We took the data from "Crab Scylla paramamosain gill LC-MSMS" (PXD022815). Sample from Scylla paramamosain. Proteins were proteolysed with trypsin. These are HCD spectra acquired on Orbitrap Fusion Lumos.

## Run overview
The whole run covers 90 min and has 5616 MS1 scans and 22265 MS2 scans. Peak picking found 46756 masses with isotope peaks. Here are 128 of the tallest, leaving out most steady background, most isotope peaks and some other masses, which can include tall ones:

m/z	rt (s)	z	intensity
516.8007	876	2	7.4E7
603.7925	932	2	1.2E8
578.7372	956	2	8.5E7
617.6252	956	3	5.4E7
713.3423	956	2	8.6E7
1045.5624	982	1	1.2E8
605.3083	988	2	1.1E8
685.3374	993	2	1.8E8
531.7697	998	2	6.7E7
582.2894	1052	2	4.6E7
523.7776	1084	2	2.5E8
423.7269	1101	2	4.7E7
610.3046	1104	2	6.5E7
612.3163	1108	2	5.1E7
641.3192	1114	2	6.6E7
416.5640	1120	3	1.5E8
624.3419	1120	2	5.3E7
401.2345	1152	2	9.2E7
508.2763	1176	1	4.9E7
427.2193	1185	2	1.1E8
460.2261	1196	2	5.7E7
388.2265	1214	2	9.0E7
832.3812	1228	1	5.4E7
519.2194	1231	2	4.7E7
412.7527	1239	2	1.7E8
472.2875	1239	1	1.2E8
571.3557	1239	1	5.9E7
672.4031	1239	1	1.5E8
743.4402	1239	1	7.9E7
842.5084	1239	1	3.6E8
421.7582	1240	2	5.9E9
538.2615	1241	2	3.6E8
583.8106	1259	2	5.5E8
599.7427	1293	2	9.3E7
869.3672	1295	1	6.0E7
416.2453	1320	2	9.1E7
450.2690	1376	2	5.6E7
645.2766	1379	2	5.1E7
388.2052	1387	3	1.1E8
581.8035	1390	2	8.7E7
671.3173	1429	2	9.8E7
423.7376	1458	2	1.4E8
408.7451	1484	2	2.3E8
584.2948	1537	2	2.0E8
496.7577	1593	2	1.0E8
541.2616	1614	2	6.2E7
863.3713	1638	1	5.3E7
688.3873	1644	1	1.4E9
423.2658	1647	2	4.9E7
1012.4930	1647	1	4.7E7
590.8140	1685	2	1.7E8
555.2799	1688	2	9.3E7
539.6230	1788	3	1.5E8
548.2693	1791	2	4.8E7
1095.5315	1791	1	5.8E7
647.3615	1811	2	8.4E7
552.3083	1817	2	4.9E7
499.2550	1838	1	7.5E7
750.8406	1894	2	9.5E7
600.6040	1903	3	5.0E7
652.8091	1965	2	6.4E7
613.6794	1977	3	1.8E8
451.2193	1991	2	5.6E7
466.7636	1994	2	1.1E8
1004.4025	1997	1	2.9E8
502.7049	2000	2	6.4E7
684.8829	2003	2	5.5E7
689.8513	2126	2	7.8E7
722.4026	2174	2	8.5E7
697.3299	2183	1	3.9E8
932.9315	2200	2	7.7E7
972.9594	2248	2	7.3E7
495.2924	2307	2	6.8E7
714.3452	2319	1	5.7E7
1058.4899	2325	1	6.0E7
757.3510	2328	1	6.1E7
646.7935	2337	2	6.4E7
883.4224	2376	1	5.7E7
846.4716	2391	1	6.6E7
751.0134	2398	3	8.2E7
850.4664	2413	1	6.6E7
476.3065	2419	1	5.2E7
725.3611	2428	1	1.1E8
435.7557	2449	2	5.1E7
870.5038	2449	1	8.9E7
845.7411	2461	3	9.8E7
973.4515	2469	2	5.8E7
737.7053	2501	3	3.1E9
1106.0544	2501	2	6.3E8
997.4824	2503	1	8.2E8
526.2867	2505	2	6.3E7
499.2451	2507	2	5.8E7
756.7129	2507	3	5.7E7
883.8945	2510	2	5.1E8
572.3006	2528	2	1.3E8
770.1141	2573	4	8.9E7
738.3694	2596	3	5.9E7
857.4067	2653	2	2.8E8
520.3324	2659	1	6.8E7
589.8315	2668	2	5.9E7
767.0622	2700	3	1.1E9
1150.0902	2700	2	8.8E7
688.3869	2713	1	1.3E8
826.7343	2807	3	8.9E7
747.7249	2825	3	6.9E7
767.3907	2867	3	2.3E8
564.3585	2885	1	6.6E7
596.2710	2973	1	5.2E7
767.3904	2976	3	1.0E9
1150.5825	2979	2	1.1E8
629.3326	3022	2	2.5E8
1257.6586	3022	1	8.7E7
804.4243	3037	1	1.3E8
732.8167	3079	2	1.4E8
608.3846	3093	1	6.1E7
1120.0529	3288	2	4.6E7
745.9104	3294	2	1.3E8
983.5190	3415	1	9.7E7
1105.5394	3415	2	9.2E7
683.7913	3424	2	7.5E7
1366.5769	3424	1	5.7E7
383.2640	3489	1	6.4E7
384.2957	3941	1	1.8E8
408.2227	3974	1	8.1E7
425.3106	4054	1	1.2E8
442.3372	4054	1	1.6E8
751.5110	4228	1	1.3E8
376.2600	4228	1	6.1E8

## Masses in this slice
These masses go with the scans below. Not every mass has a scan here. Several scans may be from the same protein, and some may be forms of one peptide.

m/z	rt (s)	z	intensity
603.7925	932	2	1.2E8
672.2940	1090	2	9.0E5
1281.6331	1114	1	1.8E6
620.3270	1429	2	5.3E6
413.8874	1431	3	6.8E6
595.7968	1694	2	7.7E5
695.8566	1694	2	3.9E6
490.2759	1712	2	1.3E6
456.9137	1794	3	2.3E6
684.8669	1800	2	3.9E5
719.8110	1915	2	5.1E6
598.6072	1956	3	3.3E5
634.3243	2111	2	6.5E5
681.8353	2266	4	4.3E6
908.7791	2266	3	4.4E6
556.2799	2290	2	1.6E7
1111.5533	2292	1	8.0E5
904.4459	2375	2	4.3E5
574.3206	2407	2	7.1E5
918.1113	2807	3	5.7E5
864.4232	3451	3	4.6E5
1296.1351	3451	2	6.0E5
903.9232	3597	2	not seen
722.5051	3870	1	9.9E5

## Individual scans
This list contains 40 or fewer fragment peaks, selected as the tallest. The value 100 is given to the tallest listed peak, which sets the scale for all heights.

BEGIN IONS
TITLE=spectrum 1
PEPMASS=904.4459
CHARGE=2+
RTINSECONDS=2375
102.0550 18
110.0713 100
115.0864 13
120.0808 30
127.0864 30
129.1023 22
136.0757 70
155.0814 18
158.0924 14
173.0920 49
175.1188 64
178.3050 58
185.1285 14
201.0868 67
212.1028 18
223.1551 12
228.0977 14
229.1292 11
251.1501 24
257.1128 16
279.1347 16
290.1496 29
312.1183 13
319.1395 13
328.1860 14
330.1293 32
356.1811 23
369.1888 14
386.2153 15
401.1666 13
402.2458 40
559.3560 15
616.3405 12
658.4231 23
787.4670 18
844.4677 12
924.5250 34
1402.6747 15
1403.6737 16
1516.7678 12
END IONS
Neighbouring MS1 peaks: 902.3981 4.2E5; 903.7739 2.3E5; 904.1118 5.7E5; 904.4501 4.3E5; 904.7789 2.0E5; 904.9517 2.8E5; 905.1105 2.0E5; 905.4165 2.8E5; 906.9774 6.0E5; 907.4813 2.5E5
Fragment assignments: y1 175.1188, y5 559.3560, y6 658.4231, y7 787.4670, y8 924.5250, b2 257.1128, b3 356.1811, y1-NH3 158.0924, a3 328.1860, imm. E 102.0550, imm. H 110.0713
Peptide matches: {"[Formyl]-IDVANNNDHEVLATVR": "possible, 40%", "something unlisted": "possible, 60%"}

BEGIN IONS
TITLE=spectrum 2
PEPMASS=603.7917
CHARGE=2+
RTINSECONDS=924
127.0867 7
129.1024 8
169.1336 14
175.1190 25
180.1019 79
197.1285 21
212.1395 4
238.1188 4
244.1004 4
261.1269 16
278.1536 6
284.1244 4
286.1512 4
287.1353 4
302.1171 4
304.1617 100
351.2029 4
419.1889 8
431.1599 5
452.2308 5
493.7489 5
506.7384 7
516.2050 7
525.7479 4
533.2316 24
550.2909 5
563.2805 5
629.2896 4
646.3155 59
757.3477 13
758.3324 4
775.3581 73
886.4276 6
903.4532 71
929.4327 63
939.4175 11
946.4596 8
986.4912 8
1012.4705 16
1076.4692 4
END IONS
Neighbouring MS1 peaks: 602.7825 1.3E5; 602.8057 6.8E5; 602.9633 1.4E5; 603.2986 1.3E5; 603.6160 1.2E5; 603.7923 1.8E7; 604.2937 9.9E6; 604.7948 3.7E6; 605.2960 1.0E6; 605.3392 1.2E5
Fragment assignments: y1 175.1190, y2 304.1617, y3 419.1889, y4 533.2316, y5 646.3155, y6 775.3581, y7 946.4596, b2 261.1269, y2-H2O 286.1512, y2-NH3 287.1353, y4-NH3 516.2050, y5-NH3 629.2896, y6-H2O 757.3477, y6-NH3 758.3324, y7-NH3 929.4327, y8-NH3 1076.4692, b2-CH4SO 197.1285
Peptide matches: {"LM[Oxidation]K[Carbamyl]ELNDER": "possible, 50%", "[Carbamyl]-LM[Oxidation]KELNDER": "possible, 40%"}

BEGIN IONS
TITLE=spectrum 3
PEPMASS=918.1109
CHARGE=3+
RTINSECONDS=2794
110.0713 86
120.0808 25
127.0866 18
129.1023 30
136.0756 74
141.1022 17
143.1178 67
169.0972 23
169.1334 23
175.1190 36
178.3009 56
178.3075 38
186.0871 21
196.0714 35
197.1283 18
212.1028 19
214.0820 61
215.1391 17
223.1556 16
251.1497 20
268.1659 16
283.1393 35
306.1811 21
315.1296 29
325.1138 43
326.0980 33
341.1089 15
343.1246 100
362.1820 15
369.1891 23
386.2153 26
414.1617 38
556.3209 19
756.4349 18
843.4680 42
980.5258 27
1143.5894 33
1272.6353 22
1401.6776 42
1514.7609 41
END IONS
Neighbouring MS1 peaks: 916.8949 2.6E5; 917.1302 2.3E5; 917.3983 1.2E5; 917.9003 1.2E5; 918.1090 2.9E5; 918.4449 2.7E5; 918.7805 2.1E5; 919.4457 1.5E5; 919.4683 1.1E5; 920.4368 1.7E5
Fragment assignments: y1 175.1190, y3 386.2153, y5 556.3209, y7 756.4349, y8 843.4680, y9 980.5258, y10 1143.5894, y11 1272.6353, y12 1401.6776, y13 1514.7609, b2 214.0820, b3 343.1246, b4 414.1617, y3-NH3 369.1891, b2-H2O 196.0714, b3-H2O 325.1138, b3-NH3 326.0980, a2 186.0871, a3 315.1296, internal LT-H2O 197.1283, internal PN 212.1028, internal LT 215.1391, internal LH-CO 223.1556, internal LH 251.1497, internal GLP 268.1659, imm. H 110.0713, imm. Y 136.0756
Peptide matches: {"[Formyl]-ANEALTSGSELHLEEYHSSLGLPNR": "probable, 90%"}

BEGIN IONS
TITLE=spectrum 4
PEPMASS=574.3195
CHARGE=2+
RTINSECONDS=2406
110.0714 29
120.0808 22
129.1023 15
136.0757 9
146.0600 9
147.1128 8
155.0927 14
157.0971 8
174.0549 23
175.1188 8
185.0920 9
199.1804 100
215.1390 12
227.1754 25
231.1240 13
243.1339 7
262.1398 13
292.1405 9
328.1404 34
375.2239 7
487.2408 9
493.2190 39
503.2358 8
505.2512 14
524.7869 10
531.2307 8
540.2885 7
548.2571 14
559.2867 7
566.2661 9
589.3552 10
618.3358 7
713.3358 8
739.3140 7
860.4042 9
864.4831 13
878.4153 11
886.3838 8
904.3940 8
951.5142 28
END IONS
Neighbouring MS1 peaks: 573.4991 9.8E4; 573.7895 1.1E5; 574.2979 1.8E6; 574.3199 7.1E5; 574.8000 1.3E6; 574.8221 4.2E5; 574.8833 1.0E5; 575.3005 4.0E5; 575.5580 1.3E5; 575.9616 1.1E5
Fragment assignments: y1 147.1128, y2 262.1398, y3 375.2239, y5 589.3552, y7 864.4831, y8 951.5142, y9++ 524.7869, b5 559.2867, y1-H2O 129.1023, imm. F 120.0808
Peptide matches: {"VPSFQTLIDK": "confident, 99%"}

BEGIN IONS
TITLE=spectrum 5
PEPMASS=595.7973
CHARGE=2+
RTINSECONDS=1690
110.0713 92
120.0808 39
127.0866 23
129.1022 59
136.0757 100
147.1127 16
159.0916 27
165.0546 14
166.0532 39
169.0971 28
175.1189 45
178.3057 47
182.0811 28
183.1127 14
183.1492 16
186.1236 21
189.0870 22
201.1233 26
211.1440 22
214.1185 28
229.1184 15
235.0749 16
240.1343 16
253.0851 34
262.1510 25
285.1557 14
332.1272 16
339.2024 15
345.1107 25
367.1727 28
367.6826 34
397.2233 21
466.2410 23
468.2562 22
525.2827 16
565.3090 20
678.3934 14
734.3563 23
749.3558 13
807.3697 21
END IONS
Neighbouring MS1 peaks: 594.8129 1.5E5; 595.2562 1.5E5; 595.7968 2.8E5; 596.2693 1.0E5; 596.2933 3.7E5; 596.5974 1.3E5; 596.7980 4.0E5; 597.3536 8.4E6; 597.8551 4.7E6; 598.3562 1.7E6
Fragment assignments: y1 147.1127, y7 807.3697, b2 214.1185, b3 285.1557, y1-H2O 129.1022, a2 186.1236
Peptide matches: {"VNAVDDTTEVK": "possible, 60%", "something unlisted": "possible, 40%"}

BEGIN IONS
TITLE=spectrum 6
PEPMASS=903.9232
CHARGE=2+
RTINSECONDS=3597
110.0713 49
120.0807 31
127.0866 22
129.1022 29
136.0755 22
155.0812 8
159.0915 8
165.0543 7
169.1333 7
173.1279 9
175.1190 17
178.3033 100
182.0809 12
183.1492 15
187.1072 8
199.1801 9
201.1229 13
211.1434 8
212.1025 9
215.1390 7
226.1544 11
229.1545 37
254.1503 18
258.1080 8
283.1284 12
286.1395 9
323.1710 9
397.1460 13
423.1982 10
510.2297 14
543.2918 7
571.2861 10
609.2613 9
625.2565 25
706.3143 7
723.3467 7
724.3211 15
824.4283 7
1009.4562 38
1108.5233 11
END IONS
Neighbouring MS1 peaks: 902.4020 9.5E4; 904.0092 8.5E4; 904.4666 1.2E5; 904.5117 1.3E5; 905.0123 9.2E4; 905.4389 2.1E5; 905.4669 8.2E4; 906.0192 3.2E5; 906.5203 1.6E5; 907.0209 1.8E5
Fragment assignments: y1 182.0809, y2 283.1284, b4 397.1460, b5 510.2297, b6 625.2565, b7 724.3211, b10 1009.4562, b11 1108.5233, b7-H2O 706.3143, internal GID 286.1395, internal HGID 423.1982, imm. H 110.0713, imm. Y 136.0755
Peptide matches: {"DSHGIDVLGDVIESSTY": "confident, 99%"}

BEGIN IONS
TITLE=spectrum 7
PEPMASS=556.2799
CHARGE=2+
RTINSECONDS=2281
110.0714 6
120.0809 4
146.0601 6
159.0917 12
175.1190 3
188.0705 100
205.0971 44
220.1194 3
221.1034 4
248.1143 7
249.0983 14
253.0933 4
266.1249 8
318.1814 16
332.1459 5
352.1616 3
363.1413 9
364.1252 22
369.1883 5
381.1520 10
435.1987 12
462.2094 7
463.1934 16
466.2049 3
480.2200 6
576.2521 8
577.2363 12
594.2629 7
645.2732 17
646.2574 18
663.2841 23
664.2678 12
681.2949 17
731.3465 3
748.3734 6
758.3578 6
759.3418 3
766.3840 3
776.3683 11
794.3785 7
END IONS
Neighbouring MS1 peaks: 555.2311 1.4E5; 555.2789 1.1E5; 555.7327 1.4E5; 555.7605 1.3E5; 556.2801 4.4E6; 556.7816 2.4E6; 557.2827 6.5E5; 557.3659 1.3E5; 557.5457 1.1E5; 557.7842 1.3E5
Fragment assignments: y1 205.0971, y2 318.1814, b2 266.1249, b3 381.1520, b4 480.2200, b5 594.2629, b6 681.2949, b7 794.3785, b2-H2O 248.1143, b2-NH3 249.0983, b3-H2O 363.1413, b3-NH3 364.1252, b4-H2O 462.2094, b4-NH3 463.1934, b5-H2O 576.2521, b5-NH3 577.2363, b6-H2O 663.2841, b6-NH3 664.2678, b6-H2O++ 332.1459, b7-H2O 776.3683, a7 766.3840, internal HD 253.0933, internal HDV 352.1616, internal HDVN 466.2049, imm. H 110.0714, imm. W 159.0917
Peptide matches: {"QHDVNSILW": "confident, 99%"}

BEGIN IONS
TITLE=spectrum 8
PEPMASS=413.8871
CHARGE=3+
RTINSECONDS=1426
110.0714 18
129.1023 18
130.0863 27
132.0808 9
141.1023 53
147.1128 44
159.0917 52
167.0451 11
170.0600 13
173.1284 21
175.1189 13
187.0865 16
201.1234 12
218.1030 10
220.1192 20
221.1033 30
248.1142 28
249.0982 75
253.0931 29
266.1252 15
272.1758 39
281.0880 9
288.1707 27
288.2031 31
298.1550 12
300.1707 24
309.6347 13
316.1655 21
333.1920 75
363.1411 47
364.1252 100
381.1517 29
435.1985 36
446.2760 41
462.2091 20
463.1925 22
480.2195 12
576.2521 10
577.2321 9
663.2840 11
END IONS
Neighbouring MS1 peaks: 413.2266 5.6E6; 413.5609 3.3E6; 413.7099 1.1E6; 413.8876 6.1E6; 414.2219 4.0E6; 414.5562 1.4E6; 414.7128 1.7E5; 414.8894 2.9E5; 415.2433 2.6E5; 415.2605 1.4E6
Relative to scan 7, the neutral mass is about 128.09 Da heavier. The peaks in common include that scan's b2, b3 and b4. Moved by the same mass: that scan's y1 to 333.1920 (y2 here), y2 to 446.2760 (y3 here).
Fragment assignments: y1 147.1128, y2 333.1920, y3 446.2760, b2 266.1252, b3 381.1517, b4 480.2195, y1-H2O 129.1023, y1-NH3 130.0863, y2-NH3 316.1655, b2-H2O 248.1142, b2-NH3 249.0982, b3-H2O 363.1411, b3-NH3 364.1252, b4-H2O 462.2091, b4-NH3 463.1925, b5-H2O 576.2521, b5-NH3 577.2321, b6-H2O 663.2840, internal SI-CO 173.1284, internal SI 201.1234, internal HD 253.0931, internal LW-CO 272.1758, internal LW 300.1707, imm. H 110.0714, imm. W 159.0917
Peptide matches: {"QHDVNSILWK": "confident, 99%"}

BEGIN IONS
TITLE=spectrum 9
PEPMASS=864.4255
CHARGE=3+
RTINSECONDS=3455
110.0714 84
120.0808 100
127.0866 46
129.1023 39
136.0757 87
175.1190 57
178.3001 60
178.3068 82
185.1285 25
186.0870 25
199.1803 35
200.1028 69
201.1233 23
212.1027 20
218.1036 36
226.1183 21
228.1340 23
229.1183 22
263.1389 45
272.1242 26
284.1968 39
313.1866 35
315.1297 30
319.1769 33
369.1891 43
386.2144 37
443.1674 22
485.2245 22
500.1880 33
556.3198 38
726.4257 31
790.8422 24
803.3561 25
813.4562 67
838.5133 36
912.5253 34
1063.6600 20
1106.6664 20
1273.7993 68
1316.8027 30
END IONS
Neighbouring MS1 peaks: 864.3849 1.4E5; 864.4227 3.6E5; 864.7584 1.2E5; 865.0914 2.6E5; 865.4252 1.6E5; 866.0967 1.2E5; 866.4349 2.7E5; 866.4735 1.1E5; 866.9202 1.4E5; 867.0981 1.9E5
Fragment assignments: y1 175.1190, y3 386.2144, y5 556.3198, y7 726.4257, y8 813.4562, y9 912.5253, b2 186.0870, b3 315.1297, y3-NH3 369.1891, internal GLG 228.1340, internal LGL 284.1968, imm. Y 136.0757
Peptide matches: {"ANEALSSGSDLNLDEYVSGLGLPNR": "probable, 90%"}

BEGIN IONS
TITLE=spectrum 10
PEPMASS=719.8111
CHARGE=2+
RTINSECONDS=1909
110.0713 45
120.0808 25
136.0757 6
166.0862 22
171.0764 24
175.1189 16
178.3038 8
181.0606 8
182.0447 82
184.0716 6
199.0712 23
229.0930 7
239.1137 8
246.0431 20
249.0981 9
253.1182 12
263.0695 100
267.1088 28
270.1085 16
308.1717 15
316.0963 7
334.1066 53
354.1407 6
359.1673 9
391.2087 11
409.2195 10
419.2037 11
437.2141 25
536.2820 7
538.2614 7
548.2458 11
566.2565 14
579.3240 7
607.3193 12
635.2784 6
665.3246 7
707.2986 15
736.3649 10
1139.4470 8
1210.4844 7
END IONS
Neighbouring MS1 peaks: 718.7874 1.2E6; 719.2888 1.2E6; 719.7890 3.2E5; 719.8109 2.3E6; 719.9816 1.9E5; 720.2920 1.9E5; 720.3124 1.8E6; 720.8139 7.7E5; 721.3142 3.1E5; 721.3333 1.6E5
Fragment assignments: y1 166.0862, y2 253.1182, y6 707.2986, b2 263.0695, b3 334.1066, b2-CH4SO 199.0712, b3-CH4SO 270.1085, b3-H2O 316.0963, internal GLH 308.1717, internal HES 354.1407, internal EGLH 437.2141, imm. H 110.0713, imm. F 120.0808
Peptide matches: {"DM[Oxidation]AVEGLHESTSF": "likely, 80%", "something unlisted": "unlikely, 20%"}

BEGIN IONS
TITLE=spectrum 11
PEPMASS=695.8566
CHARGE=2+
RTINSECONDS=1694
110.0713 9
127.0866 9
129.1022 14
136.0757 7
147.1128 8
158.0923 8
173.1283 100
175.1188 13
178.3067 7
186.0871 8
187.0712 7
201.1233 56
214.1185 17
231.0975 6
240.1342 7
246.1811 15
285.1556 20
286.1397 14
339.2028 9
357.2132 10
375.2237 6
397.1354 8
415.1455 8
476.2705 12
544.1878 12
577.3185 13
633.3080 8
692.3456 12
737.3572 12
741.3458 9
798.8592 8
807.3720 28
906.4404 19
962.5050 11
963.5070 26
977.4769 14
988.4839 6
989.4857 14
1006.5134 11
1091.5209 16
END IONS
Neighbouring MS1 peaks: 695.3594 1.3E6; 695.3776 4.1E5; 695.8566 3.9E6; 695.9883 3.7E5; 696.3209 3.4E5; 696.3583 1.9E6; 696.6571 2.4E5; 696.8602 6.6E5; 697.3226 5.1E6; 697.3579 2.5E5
Fragment assignments: y1 147.1128, y2 246.1811, y3 375.2237, y4 476.2705, y5 577.3185, y6 692.3456, y7 807.3720, y8 906.4404, y9 977.4769, y10 1091.5209, b2 201.1233, y1-H2O 129.1022, y3-H2O 357.2132, a2 173.1283, internal NA-CO 158.0923, internal NA 186.0871, internal VN 214.1185, internal TE 231.0975, internal VNA 285.1556, internal AVD 286.1397
Peptide matches: {"SLVNAVDDTTEVK": "confident, 99%"}

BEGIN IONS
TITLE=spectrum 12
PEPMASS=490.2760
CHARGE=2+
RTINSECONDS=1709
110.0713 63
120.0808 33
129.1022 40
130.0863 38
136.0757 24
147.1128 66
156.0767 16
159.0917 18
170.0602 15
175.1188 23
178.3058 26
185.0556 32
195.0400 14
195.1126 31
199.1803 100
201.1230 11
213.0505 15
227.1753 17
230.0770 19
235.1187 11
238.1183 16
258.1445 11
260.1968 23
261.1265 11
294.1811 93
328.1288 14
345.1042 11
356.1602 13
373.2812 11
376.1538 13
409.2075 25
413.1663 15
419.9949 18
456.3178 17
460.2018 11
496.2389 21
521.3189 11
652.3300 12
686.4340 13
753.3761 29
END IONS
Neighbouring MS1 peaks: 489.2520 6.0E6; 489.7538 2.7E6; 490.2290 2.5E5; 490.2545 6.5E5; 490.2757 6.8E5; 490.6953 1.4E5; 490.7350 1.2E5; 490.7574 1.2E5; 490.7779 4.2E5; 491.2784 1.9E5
Fragment assignments: y1 147.1128, y2 294.1811, y3 409.2075, y4 496.2389, y6 652.3300, y7 753.3761, b2 227.1753, y1-H2O 129.1022, y1-NH3 130.0863, a2 199.1803, internal TGV 258.1445, imm. F 120.0808
Peptide matches: {"IITGVSN[Deamidated]FK": "confident, 99%"}

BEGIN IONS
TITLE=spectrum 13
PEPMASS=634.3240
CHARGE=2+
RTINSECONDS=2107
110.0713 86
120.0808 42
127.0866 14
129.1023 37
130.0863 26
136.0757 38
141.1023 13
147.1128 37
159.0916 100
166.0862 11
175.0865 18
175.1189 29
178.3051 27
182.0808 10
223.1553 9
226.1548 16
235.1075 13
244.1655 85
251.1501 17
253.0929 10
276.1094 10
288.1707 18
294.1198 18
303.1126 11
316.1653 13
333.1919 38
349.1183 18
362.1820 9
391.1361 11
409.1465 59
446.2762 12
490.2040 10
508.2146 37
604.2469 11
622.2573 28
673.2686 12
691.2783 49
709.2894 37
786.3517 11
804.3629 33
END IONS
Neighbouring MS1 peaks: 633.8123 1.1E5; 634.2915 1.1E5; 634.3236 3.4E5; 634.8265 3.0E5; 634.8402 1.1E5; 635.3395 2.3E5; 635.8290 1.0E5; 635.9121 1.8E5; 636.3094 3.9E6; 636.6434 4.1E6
Against scan 8, this peptide measures about 27.99 Da heavier. Recurring here: scan 8's y1, y2 and y3. Shifted by that mass: that scan's b2 to 294.1198, b3 to 409.1465, b4 to 508.2146.
Fragment assignments: y1 147.1128, y2 333.1919, y3 446.2762, b2 294.1198, b3 409.1465, b4 508.2146, b5 622.2573, b6 709.2894, y1-H2O 129.1023, y1-NH3 130.0863, y2-NH3 316.1653, b2-H2O 276.1094, b3-H2O 391.1361, b4-H2O 490.2040, b5-H2O 604.2469, b6-H2O 691.2783, b7-H2O 804.3629, internal HD 253.0929, imm. H 110.0713, imm. W 159.0916
Peptide matches: {"[Formyl]-QHDVNSILWK": "probable, 90%"}

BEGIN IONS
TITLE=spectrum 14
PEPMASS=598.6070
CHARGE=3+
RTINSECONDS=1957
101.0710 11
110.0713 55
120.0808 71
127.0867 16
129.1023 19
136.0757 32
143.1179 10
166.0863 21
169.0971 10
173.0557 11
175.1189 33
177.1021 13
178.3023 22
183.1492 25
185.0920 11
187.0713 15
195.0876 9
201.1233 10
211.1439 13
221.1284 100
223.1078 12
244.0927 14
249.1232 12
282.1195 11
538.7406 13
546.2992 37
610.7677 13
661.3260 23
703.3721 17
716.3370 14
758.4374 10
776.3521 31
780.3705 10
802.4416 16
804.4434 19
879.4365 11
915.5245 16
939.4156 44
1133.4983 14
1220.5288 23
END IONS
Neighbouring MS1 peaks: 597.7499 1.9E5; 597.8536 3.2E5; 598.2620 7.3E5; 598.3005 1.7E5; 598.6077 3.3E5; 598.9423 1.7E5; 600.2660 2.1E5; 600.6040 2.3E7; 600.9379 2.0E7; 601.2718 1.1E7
Fragment assignments: y1 175.1189, y6 546.2992, y8 776.3521, y9 939.4156, y10++ 538.7406, y12 1220.5288, y12++ 610.7677, b2 249.1232, b10 1133.4983, a2 221.1284, internal DG 173.0557, internal PL-CO 183.1492, internal GH 195.0876, internal LS 201.1233, internal PL 211.1439, internal SGH 282.1195, imm. H 110.0713, imm. F 120.0808, imm. Y 136.0757
Peptide matches: {"TFDPLSGHYDDGGVSAR": "confident, 99%"}

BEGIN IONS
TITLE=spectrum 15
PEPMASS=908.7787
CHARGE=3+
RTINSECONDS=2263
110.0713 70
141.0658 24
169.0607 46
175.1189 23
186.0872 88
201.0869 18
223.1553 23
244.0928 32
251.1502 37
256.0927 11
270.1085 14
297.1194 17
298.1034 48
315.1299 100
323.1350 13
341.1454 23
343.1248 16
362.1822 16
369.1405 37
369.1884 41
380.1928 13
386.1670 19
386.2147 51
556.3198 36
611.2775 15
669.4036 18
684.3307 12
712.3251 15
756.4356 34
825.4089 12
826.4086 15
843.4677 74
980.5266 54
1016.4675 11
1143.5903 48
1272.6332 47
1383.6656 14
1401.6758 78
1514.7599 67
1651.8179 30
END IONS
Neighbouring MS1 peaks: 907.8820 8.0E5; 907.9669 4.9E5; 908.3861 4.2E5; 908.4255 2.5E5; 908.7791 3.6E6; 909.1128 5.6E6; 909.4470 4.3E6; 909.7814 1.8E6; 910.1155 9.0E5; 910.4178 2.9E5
Relative to scan 3, the neutral mass is about 28.00 Da lighter. Shared peaks include scan 3's y5, y7, y8, y9, y10, y11, y12 and y13. Moved by the same mass: that scan's b2 to 186.0872, b3 to 315.1299, b4 to 386.1670.
Fragment assignments: y1 175.1189, y3 386.2147, y5 556.3198, y6 669.4036, y7 756.4356, y8 843.4677, y9 980.5266, y10 1143.5903, y11 1272.6332, y12 1401.6758, y13 1514.7599, y14 1651.8179, y14++ 826.4086, b2 186.0872, b3 315.1299, b4 386.1670, y3-NH3 369.1884, y12-H2O 1383.6656, b2-NH3 169.0607, b3-H2O 297.1194, b3-NH3 298.1034, b4-NH3 369.1405, internal EA 201.0869, internal LH-CO 223.1553, internal NE 244.0928, internal LH 251.1502, internal ELH-H2O 362.1822, internal ELH 380.1928, imm. H 110.0713
Peptide matches: {"ANEALTSGSELHLEEYHSSLGLPNR": "confident, 99%"}

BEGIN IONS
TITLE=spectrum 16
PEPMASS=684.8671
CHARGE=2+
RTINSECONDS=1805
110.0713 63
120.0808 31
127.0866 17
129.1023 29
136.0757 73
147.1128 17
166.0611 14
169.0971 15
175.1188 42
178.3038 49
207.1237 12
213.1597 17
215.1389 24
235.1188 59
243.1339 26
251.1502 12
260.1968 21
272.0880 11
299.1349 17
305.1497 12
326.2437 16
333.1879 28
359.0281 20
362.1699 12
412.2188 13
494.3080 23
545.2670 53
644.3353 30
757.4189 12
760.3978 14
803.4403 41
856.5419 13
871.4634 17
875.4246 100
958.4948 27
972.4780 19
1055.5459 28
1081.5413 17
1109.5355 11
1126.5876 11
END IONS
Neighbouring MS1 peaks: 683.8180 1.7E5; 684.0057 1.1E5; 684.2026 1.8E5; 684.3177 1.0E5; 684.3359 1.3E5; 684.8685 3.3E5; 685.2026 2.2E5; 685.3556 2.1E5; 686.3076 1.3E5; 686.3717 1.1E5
Fragment assignments: y1 147.1128, y2 260.1968, y4 494.3080, b2 305.1497, b3 362.1699, b6 760.3978, b7 875.4246, b8 972.4780, b9 1109.5355, y1-H2O 129.1023, a9 1081.5413, imm. H 110.0713, imm. Y 136.0757
Peptide matches: {"[Formyl]-IYGEIRDPHLK": "probable, 85%", "something unlisted": "unlikely, 15%"}

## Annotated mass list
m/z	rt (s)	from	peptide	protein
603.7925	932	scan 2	LM[Oxidation]K[Carbamyl]ELNDER (site uncertain)	Hemocyanin subunit 1 (A0A0U1ZVT9)
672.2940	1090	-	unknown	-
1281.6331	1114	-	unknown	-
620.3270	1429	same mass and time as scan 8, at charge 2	QHDVNSILWK	Hemocyanin subunit 1 (A0A0U1ZVT9)
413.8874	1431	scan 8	QHDVNSILWK	Hemocyanin subunit 1 (A0A0U1ZVT9)
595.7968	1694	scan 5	VNAVDDTTEVK (uncertain)	a variant or close relative of Hemocyanin subunit 1 (A0A0U1ZVT9), if the peptide is right
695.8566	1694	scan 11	SLVNAVDDTTEVK	a variant or close relative of Hemocyanin subunit 1 (A0A0U1ZVT9)
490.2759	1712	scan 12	IITGVSN[Deamidated]FK	a variant or close relative of Hemocyanin subunit 1 (A0A0U1ZVT9)
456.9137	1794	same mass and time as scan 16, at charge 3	[Formyl]-IYGEIRDPHLK	a variant or close relative of Hemocyanin subunit 1 (A0A0U1ZVT9)
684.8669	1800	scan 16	[Formyl]-IYGEIRDPHLK	a variant or close relative of Hemocyanin subunit 1 (A0A0U1ZVT9)
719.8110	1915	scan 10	DM[Oxidation]AVEGLHESTSF (uncertain)	a variant or close relative of Hemocyanin subunit 1 (A0A0U1ZVT9), if the peptide is right
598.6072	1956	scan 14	TFDPLSGHYDDGGVSAR	Hemocyanin subunit 1 (A0A0U1ZVT9)
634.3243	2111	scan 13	[Formyl]-QHDVNSILWK	Hemocyanin subunit 1 (A0A0U1ZVT9)
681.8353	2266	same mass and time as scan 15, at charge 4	ANEALTSGSELHLEEYHSSLGLPNR	a variant or close relative of Hemocyanin subunit 1 (A0A0U1ZVT9)
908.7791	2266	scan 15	ANEALTSGSELHLEEYHSSLGLPNR	a variant or close relative of Hemocyanin subunit 1 (A0A0U1ZVT9)
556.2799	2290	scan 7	QHDVNSILW	Hemocyanin subunit 1 (A0A0U1ZVT9)
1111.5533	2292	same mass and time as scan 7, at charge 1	QHDVNSILW	Hemocyanin subunit 1 (A0A0U1ZVT9)
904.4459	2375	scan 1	[Formyl]-IDVANNNDHEVLATVR (only a guess)	a variant or close relative of Hemocyanin subunit 1 (A0A0U1ZVT9), if the peptide is right
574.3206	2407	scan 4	VPSFQTLIDK	a variant or close relative of Hemocyanin subunit 1 (A0A0U1ZVT9)
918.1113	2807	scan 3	[Formyl]-ANEALTSGSELHLEEYHSSLGLPNR	a variant or close relative of Hemocyanin subunit 1 (A0A0U1ZVT9)
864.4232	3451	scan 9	ANEALSSGSDLNLDEYVSGLGLPNR	a variant or close relative of Hemocyanin subunit 1 (A0A0U1ZVT9)
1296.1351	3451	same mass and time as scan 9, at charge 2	ANEALSSGSDLNLDEYVSGLGLPNR	a variant or close relative of Hemocyanin subunit 1 (A0A0U1ZVT9)
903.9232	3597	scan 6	DSHGIDVLGDVIESSTY	a variant or close relative of Hemocyanin subunit 1 (A0A0U1ZVT9)
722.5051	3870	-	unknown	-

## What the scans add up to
- Scans 2, 3, 4, 6, 7, 8, 9, 11, 12, 13, 14, 15 and 16: 11 peptides of Hemocyanin subunit 1 (A0A0U1ZVT9) or of its close relatives. Scans 1, 5 and 10 may belong here too.